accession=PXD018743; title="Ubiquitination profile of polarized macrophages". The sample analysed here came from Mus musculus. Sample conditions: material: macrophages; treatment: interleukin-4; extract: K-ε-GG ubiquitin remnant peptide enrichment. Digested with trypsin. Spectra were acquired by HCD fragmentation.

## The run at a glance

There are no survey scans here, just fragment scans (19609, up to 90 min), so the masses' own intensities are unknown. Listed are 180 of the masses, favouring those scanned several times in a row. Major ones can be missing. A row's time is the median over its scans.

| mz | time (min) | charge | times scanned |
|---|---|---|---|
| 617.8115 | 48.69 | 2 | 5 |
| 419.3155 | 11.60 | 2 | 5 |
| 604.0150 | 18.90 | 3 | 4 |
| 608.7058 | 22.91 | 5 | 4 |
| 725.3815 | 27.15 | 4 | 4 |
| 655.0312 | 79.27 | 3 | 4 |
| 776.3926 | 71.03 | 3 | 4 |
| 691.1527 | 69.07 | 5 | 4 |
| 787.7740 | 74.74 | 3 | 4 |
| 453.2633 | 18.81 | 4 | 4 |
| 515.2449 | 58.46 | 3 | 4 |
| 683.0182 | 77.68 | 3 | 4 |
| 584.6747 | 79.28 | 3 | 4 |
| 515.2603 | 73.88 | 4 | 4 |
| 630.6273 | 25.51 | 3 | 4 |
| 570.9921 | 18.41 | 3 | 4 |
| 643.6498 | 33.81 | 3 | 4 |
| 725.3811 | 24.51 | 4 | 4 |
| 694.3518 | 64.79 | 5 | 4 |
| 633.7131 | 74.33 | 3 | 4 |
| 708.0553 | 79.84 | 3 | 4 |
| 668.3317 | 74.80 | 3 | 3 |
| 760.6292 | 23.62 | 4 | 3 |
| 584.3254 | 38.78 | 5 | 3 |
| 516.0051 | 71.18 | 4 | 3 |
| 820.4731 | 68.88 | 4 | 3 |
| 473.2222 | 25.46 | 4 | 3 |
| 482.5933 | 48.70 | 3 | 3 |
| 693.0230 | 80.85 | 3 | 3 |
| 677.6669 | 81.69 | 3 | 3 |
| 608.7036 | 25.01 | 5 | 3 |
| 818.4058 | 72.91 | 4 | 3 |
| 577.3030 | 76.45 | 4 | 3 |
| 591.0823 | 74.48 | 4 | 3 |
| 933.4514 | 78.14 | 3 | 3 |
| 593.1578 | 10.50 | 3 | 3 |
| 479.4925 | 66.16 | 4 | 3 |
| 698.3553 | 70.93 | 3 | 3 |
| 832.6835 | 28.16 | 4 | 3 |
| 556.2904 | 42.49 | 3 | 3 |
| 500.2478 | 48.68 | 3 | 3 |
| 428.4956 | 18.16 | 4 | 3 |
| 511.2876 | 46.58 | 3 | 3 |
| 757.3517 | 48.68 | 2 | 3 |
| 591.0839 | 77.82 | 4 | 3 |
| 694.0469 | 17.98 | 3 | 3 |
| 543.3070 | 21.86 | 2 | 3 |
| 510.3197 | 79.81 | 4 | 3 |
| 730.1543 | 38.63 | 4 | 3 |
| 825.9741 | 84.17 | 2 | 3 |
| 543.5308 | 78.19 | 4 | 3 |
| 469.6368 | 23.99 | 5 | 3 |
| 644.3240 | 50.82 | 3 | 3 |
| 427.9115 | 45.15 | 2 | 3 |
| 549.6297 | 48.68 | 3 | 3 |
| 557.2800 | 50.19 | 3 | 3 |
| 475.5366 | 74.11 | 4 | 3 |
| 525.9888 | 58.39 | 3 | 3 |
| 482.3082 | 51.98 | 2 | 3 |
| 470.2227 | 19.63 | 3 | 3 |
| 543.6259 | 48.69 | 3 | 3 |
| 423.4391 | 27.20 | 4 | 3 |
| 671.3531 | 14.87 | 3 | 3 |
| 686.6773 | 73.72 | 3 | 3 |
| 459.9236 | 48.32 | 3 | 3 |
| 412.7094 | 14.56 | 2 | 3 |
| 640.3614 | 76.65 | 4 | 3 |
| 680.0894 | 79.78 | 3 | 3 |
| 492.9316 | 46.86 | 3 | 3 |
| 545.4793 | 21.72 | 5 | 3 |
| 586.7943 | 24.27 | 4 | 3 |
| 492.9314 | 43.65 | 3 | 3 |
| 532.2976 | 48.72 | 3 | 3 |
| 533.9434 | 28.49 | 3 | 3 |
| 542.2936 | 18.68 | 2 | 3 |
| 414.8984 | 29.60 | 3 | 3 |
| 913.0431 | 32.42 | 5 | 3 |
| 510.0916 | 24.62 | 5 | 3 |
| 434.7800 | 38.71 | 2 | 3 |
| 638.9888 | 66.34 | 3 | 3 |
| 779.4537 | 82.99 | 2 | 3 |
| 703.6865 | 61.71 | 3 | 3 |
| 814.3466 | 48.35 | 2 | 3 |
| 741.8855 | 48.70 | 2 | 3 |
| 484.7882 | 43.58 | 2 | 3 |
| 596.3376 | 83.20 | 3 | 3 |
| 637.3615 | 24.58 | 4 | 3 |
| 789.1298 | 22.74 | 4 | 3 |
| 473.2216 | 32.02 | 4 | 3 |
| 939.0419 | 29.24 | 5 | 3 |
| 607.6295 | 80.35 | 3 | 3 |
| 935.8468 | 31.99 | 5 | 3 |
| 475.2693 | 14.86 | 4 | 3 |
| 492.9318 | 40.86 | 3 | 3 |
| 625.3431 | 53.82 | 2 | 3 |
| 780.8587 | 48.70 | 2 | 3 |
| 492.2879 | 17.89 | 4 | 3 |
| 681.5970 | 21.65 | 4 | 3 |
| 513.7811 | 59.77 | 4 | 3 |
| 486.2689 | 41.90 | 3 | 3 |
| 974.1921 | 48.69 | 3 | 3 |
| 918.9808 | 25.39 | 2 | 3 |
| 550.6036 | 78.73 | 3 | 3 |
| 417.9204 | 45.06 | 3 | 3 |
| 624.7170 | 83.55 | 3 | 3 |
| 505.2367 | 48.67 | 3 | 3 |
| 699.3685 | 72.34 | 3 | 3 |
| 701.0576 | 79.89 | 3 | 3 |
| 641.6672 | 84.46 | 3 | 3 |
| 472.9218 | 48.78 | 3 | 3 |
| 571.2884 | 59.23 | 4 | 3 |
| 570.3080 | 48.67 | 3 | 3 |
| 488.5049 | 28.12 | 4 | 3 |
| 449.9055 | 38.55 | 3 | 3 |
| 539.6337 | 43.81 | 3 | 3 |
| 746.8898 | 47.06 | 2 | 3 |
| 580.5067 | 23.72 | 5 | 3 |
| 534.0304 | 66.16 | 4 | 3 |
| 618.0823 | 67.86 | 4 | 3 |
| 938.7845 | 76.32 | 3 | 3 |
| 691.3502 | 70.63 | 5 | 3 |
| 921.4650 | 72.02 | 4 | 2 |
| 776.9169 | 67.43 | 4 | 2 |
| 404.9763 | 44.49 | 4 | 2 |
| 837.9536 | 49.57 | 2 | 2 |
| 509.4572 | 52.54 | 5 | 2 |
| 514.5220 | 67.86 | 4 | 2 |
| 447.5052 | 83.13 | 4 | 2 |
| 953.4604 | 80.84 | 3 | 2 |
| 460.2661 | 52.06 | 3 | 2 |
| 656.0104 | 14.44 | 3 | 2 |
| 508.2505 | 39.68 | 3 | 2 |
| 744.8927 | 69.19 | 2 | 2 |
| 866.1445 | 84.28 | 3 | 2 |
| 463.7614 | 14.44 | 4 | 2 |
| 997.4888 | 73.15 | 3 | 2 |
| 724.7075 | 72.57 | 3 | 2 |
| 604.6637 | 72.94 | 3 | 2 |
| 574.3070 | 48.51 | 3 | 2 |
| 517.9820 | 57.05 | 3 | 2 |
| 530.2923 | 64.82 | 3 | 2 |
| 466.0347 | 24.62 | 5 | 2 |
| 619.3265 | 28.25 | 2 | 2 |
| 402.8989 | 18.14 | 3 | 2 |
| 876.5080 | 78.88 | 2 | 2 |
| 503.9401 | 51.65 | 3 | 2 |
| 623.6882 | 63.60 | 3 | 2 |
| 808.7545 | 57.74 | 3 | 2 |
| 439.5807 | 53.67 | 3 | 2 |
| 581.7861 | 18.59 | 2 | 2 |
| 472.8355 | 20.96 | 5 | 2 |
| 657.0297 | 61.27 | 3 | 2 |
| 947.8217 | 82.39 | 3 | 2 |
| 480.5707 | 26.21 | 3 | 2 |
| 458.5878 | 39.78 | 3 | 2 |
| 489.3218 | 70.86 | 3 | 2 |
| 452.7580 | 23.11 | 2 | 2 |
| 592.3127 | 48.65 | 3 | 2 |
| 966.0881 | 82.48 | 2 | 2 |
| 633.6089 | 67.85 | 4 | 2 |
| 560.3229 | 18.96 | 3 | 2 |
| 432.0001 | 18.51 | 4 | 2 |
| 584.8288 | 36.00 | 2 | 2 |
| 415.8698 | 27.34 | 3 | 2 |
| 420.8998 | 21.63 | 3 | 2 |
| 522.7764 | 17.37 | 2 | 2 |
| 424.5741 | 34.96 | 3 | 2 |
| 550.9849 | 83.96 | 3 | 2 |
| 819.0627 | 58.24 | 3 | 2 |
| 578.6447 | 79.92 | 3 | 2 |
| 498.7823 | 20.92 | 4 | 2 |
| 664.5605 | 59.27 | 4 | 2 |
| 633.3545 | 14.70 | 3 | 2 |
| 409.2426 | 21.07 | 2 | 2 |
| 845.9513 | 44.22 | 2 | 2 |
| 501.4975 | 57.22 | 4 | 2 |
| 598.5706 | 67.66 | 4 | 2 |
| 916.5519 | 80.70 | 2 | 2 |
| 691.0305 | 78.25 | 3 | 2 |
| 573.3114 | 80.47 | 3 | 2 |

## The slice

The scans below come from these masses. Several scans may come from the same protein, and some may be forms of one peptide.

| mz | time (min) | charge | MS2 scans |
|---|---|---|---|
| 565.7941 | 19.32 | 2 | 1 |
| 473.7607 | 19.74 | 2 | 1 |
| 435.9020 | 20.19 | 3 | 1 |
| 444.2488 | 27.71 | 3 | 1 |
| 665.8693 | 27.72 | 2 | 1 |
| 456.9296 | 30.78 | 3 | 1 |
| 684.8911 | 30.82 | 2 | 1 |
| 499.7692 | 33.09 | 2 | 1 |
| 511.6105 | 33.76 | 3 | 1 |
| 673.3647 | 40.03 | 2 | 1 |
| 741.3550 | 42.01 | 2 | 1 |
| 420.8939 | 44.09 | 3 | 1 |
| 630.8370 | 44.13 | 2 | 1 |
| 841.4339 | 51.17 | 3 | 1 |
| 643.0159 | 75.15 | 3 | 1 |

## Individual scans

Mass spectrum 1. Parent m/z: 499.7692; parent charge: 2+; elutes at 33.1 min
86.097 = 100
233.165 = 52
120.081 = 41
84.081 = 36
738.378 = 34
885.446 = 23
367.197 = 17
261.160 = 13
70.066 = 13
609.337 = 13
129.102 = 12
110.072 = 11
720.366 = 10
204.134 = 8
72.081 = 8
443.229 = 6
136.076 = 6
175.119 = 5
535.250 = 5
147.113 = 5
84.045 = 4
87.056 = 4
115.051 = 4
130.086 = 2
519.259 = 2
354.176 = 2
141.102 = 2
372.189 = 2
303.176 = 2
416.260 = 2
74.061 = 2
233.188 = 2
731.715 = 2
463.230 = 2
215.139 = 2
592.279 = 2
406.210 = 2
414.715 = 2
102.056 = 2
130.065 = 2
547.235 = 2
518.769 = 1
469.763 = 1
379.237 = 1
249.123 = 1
Best hit: LFEK(gg)YGK
Est. probability: 99%
Assignments: 84.045 imm E-H2O | 84.081 imm K-NH3 | 86.097 imm L/I | 102.056 imm E | 120.081 imm F | 129.102 y1-H2O | 130.086 y1-NH3 | 136.076 imm Y | 147.113 y1 | 204.134 y2 | 233.165 a2 | 261.160 b2 | 367.197 y3 | 372.189 b3-H2O | 406.210 internal-K(gg)Y | 443.229 y6++ | 463.230 internal-K(gg)YG | 519.259 internal-FEK(gg) | 535.250 internal-EK(gg)Y | 609.337 y4 | 720.366 y5-H2O | 738.378 y5 | 885.446 y6

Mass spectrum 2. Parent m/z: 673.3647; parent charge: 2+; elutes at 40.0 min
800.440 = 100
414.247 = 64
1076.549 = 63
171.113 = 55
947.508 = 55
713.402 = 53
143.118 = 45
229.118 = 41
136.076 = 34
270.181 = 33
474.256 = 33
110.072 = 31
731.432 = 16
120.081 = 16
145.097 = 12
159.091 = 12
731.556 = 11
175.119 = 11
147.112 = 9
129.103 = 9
Best hit: GIVEFSGK(gg)PAAR
Est. probability: 99%
Assignments: 120.081 imm F | 143.118 a2 | 171.113 b2 | 175.119 y1 | 229.118 internal-VE | 270.181 b3 | 414.247 y4 | 474.256 y8++ | 713.402 y6 | 800.440 y7 | 947.508 y8 | 1076.549 y9

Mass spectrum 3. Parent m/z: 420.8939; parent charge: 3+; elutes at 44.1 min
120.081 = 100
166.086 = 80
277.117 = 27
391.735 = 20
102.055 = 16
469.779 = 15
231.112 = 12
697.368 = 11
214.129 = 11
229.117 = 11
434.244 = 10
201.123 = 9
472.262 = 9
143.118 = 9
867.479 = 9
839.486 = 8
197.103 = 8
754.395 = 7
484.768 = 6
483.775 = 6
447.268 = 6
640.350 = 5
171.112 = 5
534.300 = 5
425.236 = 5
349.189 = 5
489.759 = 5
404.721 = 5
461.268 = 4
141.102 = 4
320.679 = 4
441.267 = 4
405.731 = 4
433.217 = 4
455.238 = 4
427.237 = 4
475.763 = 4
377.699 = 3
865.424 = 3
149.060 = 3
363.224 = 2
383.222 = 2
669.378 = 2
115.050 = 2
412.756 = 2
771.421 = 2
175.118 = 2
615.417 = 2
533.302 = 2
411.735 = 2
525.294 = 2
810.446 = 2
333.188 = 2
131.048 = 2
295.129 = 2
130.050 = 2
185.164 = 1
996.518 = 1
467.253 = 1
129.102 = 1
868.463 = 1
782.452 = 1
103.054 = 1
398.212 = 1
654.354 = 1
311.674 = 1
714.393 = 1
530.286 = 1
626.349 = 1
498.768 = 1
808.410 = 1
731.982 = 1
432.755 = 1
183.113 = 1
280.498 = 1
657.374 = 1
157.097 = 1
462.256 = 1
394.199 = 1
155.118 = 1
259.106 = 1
Best hit: GRPSGK(gg)GIVEF
Est. probability: 99%
Assignments: 102.055 imm E | 120.081 imm F | 143.118 internal-GI-CO | 166.086 y1 | 171.112 internal-GI | 197.103 b2-NH3 | 201.123 internal-VE-CO | 214.129 b2 | 229.117 internal-VE | 277.117 y2-H2O | 295.129 y2 | 349.189 b6++ | 377.699 b7++ | 394.199 y3 | 398.212 b4 | 425.236 b8-H2O++ | 427.237 a5 | 434.244 b8++ | 455.238 b5 | 483.775 b9++ | 654.354 internal-PSGK(gg)GI | 669.378 a6 | 697.368 b6 | 754.395 b7 | 839.486 a8 | 867.479 b8

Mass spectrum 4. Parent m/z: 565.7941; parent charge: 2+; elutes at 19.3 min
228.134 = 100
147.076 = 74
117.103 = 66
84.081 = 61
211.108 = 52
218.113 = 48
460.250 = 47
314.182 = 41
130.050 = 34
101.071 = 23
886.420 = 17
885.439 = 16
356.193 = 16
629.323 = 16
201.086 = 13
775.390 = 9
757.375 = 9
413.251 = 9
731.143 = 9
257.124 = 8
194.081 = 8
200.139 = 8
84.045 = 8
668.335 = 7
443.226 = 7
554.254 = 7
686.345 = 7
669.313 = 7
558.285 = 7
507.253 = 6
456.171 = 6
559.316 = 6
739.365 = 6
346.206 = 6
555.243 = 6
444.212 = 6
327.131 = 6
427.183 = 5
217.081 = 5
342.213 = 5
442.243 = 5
Best hit: VQQSEVK(gg)AQ
Est. probability: 99%
Assignments: 84.045 imm E-H2O | 101.071 imm Q | 130.050 y1-NH3 | 147.076 y1 | 200.139 a2 | 201.086 y2-NH3 | 211.108 b2-NH3 | 217.081 internal-SE | 218.113 y2 | 228.134 b2 | 257.124 internal-QQ | 314.182 internal-K(gg)A | 342.213 internal-VK(gg) | 356.193 b3 | 413.251 internal-VK(gg)A | 442.243 y3-H2O | 443.226 b4 | 460.250 y3 | 507.253 y8-H2O++ | 554.254 b5-H2O | 555.243 b5-NH3 | 558.285 internal-SEVK(gg) | 559.316 y4 | 757.375 y6-H2O | 775.390 y6 | 885.439 y7-H2O | 886.420 y7-NH3

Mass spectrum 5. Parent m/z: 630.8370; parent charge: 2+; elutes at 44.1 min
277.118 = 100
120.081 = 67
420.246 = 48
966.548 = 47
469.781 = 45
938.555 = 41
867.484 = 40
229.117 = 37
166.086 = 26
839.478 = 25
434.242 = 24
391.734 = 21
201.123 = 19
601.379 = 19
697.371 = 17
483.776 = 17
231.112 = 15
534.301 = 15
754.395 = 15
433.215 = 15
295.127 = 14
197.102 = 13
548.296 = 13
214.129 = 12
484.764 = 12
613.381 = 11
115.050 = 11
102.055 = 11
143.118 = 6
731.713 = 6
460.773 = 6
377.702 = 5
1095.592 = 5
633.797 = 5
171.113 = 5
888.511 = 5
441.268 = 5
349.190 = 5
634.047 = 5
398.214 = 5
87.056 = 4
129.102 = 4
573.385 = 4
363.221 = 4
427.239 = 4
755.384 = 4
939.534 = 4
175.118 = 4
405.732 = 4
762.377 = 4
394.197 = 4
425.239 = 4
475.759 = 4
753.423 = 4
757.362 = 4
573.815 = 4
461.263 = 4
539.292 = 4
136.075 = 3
The same neutral mass as scan 3, in a different charge state and at about the same time. The peaks in common include that scan's b7, b7++, b8, b8++, b9++, y1, y2 and y3.
Best hit: GRPSGK(gg)GIVEF
Est. probability: 99%
Assignments: 102.055 imm E | 120.081 imm F | 143.118 internal-GI-CO | 166.086 y1 | 171.113 internal-GI | 197.102 b2-NH3 | 201.123 internal-VE-CO | 214.129 b2 | 229.117 internal-VE | 277.118 y2-H2O | 295.127 y2 | 349.190 b6++ | 377.702 b7++ | 394.197 y3 | 398.214 b4 | 425.239 b8-H2O++ | 434.242 b8++ | 483.776 b9++ | 539.292 b10-H2O++ | 548.296 b10++ | 697.371 b6 | 754.395 b7 | 839.478 a8 | 867.484 b8 | 938.555 a9 | 966.548 b9 | 1095.592 b10

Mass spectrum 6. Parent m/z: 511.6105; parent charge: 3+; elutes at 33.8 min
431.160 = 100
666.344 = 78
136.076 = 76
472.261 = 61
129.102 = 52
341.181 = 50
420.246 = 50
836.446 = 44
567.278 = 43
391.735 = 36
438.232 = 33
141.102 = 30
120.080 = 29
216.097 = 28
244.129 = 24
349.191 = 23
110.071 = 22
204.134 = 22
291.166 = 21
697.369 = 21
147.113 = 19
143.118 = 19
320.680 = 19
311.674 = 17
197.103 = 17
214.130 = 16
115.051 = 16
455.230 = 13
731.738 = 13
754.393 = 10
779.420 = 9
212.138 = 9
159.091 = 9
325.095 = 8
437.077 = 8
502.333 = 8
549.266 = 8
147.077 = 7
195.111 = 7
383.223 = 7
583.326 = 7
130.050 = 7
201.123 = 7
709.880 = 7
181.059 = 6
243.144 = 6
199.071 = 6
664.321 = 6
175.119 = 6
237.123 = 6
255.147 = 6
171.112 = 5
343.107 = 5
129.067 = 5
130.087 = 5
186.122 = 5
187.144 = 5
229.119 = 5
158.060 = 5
Relative to scan 3, the neutral mass is about 272.15 Da heavier. The peaks in common include that scan's b2, b5, b6, b6++ and b7. Moved by the same mass: that scan's y1 to 438.232 (y4 here), y2 to 567.278 (y5 here), y3 to 666.344 (y6 here).
Best hit: GRPSGK(gg)GIVEFSGK
Est. probability: 99%
Assignments: 120.080 imm F | 129.102 y1-H2O | 130.087 y1-NH3 | 147.113 y1 | 186.122 y2-H2O | 197.103 b2-NH3 | 204.134 y2 | 214.130 b2 | 291.166 y3 | 349.191 b6++ | 438.232 y4 | 455.230 b5 | 549.266 y5-H2O | 567.278 y5 | 666.344 y6 | 697.369 b6 | 754.393 b7 | 779.420 y7 | 836.446 y8

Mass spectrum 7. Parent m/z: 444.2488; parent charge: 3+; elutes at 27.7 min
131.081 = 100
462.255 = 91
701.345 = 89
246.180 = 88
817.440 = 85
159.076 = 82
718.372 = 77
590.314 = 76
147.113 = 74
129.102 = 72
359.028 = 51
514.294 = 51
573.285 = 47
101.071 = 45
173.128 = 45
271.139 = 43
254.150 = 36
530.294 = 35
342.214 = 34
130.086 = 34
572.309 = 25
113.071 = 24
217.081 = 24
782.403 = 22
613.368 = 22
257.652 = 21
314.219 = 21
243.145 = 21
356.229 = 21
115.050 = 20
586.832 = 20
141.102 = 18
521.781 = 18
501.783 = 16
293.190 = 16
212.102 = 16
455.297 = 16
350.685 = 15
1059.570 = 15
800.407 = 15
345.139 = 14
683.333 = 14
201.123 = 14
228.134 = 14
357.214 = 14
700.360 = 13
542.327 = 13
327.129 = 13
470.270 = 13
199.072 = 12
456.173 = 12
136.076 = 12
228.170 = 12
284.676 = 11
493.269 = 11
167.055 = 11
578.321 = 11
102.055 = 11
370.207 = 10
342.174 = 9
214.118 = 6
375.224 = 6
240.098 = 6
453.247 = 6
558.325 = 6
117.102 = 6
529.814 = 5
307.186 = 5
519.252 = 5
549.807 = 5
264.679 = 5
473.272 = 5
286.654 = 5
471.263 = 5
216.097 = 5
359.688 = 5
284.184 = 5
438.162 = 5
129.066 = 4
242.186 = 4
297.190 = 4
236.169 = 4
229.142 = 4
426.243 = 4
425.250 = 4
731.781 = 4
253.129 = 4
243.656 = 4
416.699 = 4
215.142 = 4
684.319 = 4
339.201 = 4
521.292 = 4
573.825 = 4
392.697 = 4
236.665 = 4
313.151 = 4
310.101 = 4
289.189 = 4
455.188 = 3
Best hit: ASLK(gg)VQQSEVK
Est. probability: 99%
Assignments: 101.071 imm Q | 102.055 imm E | 129.102 y1-H2O | 130.086 y1-NH3 | 131.081 a2 | 147.113 y1 | 159.076 b2 | 173.128 internal-SL-CO | 199.072 internal-SE-H2O | 201.123 internal-SL | 216.097 internal-QS | 217.081 internal-SE | 228.134 internal-VQ | 228.170 y2-H2O | 246.180 y2 | 254.150 b3-H2O | 257.652 b4++ | 286.654 y5-H2O++ | 307.186 b5++ | 314.219 internal-K(gg)V-CO | 327.129 internal-QSE-H2O | 342.214 internal-K(gg)V | 345.139 internal-QSE | 350.685 y6-H2O++ | 356.229 internal-LK(gg) | 357.214 y3-H2O | 359.688 y6++ | 375.224 y3 | 426.243 b7-H2O++ | 455.297 internal-LK(gg)V | 462.255 y4 | 470.270 internal-K(gg)VQ | 514.294 b4 | 521.292 y8-H2O++ | 521.781 y8-NH3++ | 530.294 y8++ | 542.327 internal-SLK(gg)V | 572.309 y5-H2O | 573.285 y5-NH3 | 578.321 y9-NH3++ | 586.832 y9++ | 590.314 y5 | 613.368 b5 | 700.360 y6-H2O | 701.345 y6-NH3 | 718.372 y6 | 800.407 y7-NH3 | 817.440 y7 | 1059.570 y8

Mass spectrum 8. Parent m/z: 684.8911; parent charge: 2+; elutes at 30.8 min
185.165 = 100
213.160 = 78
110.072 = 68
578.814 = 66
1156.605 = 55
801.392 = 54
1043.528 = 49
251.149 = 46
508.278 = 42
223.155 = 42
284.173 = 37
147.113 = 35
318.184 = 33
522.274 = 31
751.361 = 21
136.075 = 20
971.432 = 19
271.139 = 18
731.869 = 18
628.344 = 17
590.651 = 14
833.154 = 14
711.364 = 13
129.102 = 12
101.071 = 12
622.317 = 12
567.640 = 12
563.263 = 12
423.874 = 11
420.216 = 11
Best hit: LVIK(gg)NQQFHK
Est. probability: 99%
Assignments: 101.071 imm Q | 110.072 imm H | 129.102 y1-H2O | 147.113 y1 | 185.165 a2 | 213.160 b2 | 284.173 y2 | 522.274 y7++ | 578.814 y8++ | 628.344 y9++ | 801.392 y6 | 1043.528 y7 | 1156.605 y8

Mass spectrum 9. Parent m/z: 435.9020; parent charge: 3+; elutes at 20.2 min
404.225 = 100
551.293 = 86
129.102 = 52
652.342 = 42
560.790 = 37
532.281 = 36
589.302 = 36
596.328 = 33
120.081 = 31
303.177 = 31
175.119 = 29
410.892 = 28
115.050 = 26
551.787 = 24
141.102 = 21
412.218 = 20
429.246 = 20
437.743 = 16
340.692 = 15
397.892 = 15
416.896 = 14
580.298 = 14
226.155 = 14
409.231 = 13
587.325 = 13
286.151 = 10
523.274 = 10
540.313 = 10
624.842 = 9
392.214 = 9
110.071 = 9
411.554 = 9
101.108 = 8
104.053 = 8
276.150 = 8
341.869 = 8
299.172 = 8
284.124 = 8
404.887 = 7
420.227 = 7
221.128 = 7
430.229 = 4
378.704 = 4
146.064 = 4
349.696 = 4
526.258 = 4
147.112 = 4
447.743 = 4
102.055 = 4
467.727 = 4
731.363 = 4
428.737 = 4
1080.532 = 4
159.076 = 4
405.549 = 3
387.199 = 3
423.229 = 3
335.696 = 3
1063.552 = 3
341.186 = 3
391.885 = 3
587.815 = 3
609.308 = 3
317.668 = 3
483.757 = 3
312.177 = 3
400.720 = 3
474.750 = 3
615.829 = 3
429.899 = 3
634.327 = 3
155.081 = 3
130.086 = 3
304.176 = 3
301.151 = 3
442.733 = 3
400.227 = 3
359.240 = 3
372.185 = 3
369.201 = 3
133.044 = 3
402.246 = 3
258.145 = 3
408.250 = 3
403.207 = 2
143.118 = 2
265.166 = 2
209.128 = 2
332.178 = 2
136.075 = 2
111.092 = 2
Best hit: KPGEK(gg)TFTQR
Est. probability: 99%
Assignments: 101.108 a1 | 102.055 imm E | 120.081 imm F | 155.081 internal-PG | 175.119 y1 | 209.128 b2-NH3 | 226.155 b2 | 265.166 b3-H2O | 276.150 y4++ | 284.124 internal-PGE | 286.151 y2-NH3 | 303.177 y2 | 317.668 y5-H2O++ | 369.201 b6-H2O++ | 372.185 internal-EK(gg) | 387.199 y3-NH3 | 404.225 y3 | 412.218 b4 | 429.899 precursor-H2O+++ | 430.229 precursor-NH3+++ | 442.733 b7-H2O++ | 447.743 y6++ | 526.258 internal-PGEK(gg) | 551.293 y4 | 580.298 y9-H2O++ | 589.302 y9++ | 634.327 y5-H2O | 652.342 y5 | 1080.532 y8

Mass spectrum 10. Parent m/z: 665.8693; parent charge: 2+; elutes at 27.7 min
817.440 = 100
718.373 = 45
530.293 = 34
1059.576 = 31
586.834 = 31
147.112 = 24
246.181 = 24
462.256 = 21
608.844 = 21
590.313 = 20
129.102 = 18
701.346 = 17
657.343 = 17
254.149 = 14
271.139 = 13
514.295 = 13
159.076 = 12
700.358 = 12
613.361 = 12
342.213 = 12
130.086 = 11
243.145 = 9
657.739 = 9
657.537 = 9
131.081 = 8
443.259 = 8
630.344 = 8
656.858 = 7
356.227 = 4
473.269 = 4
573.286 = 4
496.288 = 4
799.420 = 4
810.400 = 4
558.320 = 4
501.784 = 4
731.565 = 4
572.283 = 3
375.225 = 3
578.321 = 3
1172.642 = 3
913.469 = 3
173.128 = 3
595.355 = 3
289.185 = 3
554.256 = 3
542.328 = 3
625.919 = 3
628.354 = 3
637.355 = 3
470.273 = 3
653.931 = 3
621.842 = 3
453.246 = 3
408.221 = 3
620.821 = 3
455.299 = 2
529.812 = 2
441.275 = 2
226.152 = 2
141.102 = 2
Same neutral mass as scan 7, at another charge and at about the same time. The peaks in common include scan 7's y3, y4, y5, y6, y7, y8, y8++ and y9++.
Best hit: ASLK(gg)VQQSEVK
Est. probability: 99%
Assignments: 129.102 y1-H2O | 130.086 y1-NH3 | 131.081 a2 | 147.112 y1 | 159.076 b2 | 246.181 y2 | 254.149 b3-H2O | 342.213 internal-K(gg)V | 356.227 internal-LK(gg) | 375.225 y3 | 443.259 internal-SLK(gg) | 455.299 internal-LK(gg)V | 462.256 y4 | 470.273 internal-K(gg)VQ | 496.288 b4-H2O | 514.295 b4 | 530.293 y8++ | 542.328 internal-SLK(gg)V | 573.286 y5-NH3 | 578.321 y9-NH3++ | 586.834 y9++ | 590.313 y5 | 595.355 b5-H2O | 613.361 b5 | 621.842 y10-NH3++ | 630.344 y10++ | 656.858 precursor-H2O++ | 700.358 y6-H2O | 701.346 y6-NH3 | 718.373 y6 | 799.420 y7-H2O | 817.440 y7 | 1059.576 y8

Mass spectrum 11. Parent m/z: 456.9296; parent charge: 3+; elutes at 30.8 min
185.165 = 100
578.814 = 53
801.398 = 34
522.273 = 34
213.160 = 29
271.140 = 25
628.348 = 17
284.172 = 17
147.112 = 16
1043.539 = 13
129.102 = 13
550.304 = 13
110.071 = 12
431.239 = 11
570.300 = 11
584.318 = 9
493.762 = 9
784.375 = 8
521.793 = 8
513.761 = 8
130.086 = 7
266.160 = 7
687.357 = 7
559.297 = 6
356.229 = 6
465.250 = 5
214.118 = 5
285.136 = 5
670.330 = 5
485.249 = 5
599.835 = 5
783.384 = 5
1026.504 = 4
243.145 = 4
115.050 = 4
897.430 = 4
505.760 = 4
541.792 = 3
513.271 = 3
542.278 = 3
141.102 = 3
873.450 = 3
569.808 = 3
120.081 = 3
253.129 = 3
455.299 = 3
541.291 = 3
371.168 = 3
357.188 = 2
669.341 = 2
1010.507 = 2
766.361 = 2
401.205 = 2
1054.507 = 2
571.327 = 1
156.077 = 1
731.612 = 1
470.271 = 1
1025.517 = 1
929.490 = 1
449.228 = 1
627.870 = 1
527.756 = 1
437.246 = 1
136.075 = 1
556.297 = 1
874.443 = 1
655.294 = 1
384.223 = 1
Same neutral mass as scan 8, at another charge and at about the same time. Shared peaks include that scan's b2, y1, y2, y6, y7, y7++, y8++ and y9++.
Best hit: LVIK(gg)NQQFHK
Est. probability: 99%
Assignments: 110.071 imm H | 120.081 imm F | 129.102 y1-H2O | 130.086 y1-NH3 | 147.112 y1 | 185.165 a2 | 213.160 b2 | 266.160 y2-H2O | 284.172 y2 | 285.136 internal-FH | 356.229 internal-IK(gg) | 357.188 internal-K(gg)N | 371.168 internal-NQQ | 401.205 y6++ | 431.239 y3 | 455.299 internal-VIK(gg) | 470.271 internal-IK(gg)N | 485.249 internal-K(gg)NQ | 513.761 y7-NH3++ | 522.273 y7++ | 541.291 y4-H2O | 559.297 y4 | 570.300 y8-NH3++ | 578.814 y8++ | 628.348 y9++ | 670.330 y5-NH3 | 687.357 y5 | 784.375 y6-NH3 | 801.398 y6 | 1026.504 y7-NH3 | 1043.539 y7

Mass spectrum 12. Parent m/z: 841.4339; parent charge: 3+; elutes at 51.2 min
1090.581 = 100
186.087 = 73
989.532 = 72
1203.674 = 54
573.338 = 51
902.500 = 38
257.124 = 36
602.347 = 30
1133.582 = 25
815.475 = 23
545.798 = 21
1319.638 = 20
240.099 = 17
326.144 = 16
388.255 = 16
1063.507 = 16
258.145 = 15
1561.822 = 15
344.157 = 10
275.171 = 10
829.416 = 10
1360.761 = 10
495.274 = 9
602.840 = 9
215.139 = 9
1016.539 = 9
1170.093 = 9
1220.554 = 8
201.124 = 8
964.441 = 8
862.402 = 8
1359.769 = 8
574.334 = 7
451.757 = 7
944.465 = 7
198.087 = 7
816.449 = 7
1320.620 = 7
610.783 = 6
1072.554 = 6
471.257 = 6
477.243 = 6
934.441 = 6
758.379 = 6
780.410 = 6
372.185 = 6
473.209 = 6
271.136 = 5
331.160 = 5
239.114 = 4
Best hit: NAASFK(gg)EVSDGVLTSSK(gg)GQLQK
Est. probability: 85%
Not ruled out: anything else (15%)
Assignments: 186.087 b2 | 215.139 internal-LT | 239.114 b3-H2O | 240.099 b3-NH3 | 257.124 b3 | 258.145 y2-NH3 | 275.171 y2 | 326.144 b4-H2O | 344.157 b4 | 388.255 y3 | 451.757 y7++ | 471.257 internal-K(gg)EV | 473.209 b5-H2O | 477.243 internal-SFK(gg) | 495.274 y8++ | 545.798 y9++ | 573.338 y5 | 602.347 y10++ | 610.783 b11++ | 758.379 b14-H2O++ | 815.475 y6 | 862.402 b7 | 902.500 y7 | 989.532 y8 | 1016.539 y17++ | 1090.581 y9 | 1133.582 y19++ | 1203.674 y10 | 1220.554 b11 | 1319.638 b12 | 1359.769 y12 | 1360.761 y12 iso1 | 1561.822 y14

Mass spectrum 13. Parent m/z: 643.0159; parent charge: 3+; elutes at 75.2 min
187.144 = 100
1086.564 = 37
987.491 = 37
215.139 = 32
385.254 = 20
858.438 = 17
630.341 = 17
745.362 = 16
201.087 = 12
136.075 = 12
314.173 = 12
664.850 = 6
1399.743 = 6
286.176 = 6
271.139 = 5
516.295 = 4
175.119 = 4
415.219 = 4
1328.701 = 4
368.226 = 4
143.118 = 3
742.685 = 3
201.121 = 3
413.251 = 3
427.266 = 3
Best hit: TLAEIAK(gg)VELDNMPLR
Est. probability: 99%
Assignments: 175.119 y1 | 187.144 a2 | 201.087 internal-AE | 215.139 b2 | 286.176 b3 | 314.173 internal-LAE | 368.226 y3-NH3 | 385.254 y3 | 413.251 internal-AK(gg)V | 415.219 b4 | 427.266 internal-IAK(gg) | 516.295 y4 | 630.341 y5 | 664.850 y10++ | 745.362 y6 | 858.438 y7 | 987.491 y8 | 1086.564 y9 | 1328.701 y10 | 1399.743 y11

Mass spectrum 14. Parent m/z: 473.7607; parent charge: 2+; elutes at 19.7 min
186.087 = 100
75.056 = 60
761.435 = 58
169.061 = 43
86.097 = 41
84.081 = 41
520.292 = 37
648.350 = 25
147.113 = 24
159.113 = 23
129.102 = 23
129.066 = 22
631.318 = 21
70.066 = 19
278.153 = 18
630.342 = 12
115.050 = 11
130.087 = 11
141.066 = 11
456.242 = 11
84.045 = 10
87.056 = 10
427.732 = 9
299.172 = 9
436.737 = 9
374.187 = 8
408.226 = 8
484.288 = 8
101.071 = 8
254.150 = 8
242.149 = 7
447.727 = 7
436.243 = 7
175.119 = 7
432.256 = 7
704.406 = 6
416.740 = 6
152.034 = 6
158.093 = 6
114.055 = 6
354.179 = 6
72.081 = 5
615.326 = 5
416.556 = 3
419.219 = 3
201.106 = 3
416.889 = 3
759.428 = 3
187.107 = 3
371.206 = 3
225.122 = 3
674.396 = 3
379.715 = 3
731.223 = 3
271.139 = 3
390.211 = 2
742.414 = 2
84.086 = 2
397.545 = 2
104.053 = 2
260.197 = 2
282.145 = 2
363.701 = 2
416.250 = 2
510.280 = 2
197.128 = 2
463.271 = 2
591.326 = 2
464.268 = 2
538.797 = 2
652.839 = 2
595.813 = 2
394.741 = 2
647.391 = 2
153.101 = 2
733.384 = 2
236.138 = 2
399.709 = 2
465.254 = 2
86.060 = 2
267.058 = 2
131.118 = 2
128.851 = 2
Best hit: GQLQK(gg)MK
Est. probability: 98%
Assignments: 84.045 imm Q-NH3 | 84.081 imm K-NH3 | 86.097 imm L/I | 101.071 imm Q | 104.053 imm M | 129.102 y1-H2O | 130.087 y1-NH3 | 147.113 y1 | 158.093 a2 | 169.061 b2-NH3 | 186.087 b2 | 242.149 internal-QL | 278.153 y2 | 282.145 b3-NH3 | 299.172 b3 | 371.206 internal-QK(gg) | 374.187 internal-K(gg)M | 436.737 y6-NH3++ | 484.288 internal-LQK(gg) | 520.292 y3 | 615.326 internal-LQK(gg)M | 630.342 y4-H2O | 631.318 y4-NH3 | 648.350 y4 | 761.435 y5

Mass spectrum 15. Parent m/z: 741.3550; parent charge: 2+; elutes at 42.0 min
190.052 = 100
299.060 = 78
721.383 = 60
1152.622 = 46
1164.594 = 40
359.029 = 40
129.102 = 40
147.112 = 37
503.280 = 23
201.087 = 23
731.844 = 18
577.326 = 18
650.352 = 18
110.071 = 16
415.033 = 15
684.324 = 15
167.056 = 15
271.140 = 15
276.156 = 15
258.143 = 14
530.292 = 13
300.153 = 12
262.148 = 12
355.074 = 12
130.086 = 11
Best hit: (ac)-M(ox)QSNK(gg)AFNLEK
Est. probability: 99%
Assignments: 129.102 y1-H2O | 130.086 y1-NH3 | 147.112 y1 | 190.052 b1 | 258.143 y2-H2O | 276.156 y2 | 503.280 y4 | 650.352 y5 | 721.383 y6 | 1164.594 y9

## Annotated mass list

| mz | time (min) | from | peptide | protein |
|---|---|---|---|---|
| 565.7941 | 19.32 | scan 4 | VQQSEVK(gg)AQ | Plin2 |
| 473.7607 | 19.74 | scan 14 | GQLQK(gg)MK | Plin2 |
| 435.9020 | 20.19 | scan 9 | KPGEK(gg)TFTQR | Nono |
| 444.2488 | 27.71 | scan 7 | ASLK(gg)VQQSEVK | Plin2 |
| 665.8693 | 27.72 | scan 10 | ASLK(gg)VQQSEVK | Plin2 |
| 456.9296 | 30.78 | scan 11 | LVIK(gg)NQQFHK | Nono |
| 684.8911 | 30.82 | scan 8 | LVIK(gg)NQQFHK | Nono |
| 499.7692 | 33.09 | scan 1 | LFEK(gg)YGK | Nono |
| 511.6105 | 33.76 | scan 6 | GRPSGK(gg)GIVEFSGK | Nono |
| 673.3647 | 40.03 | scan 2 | GIVEFSGK(gg)PAAR | Nono |
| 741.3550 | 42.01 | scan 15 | (ac)-M(ox)QSNK(gg)AFNLEK | Nono |
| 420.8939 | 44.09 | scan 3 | GRPSGK(gg)GIVEF | Nono |
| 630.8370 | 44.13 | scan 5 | GRPSGK(gg)GIVEF | Nono |
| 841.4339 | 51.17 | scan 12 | NAASFK(gg)EVSDGVLTSSK(gg)GQLQK | Plin2 |
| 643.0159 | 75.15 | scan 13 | TLAEIAK(gg)VELDNMPLR | Nono |

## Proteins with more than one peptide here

- Scans 1, 2, 3, 5, 6, 8, 9, 11, 13 and 15: 8 peptides of Non-POU domain-containing octamer-binding protein (Nono, Q99K48). These scans cover residues 1-11, 66-75, 95-101, 122-137, 187-204 and 242-251 of its 473 residues.
- Scans 4, 7, 10, 12 and 14: 4 peptides of Perilipin-2 (Plin2, P43883). These scans cover residues 357-380 and 413-425 of its 425 residues.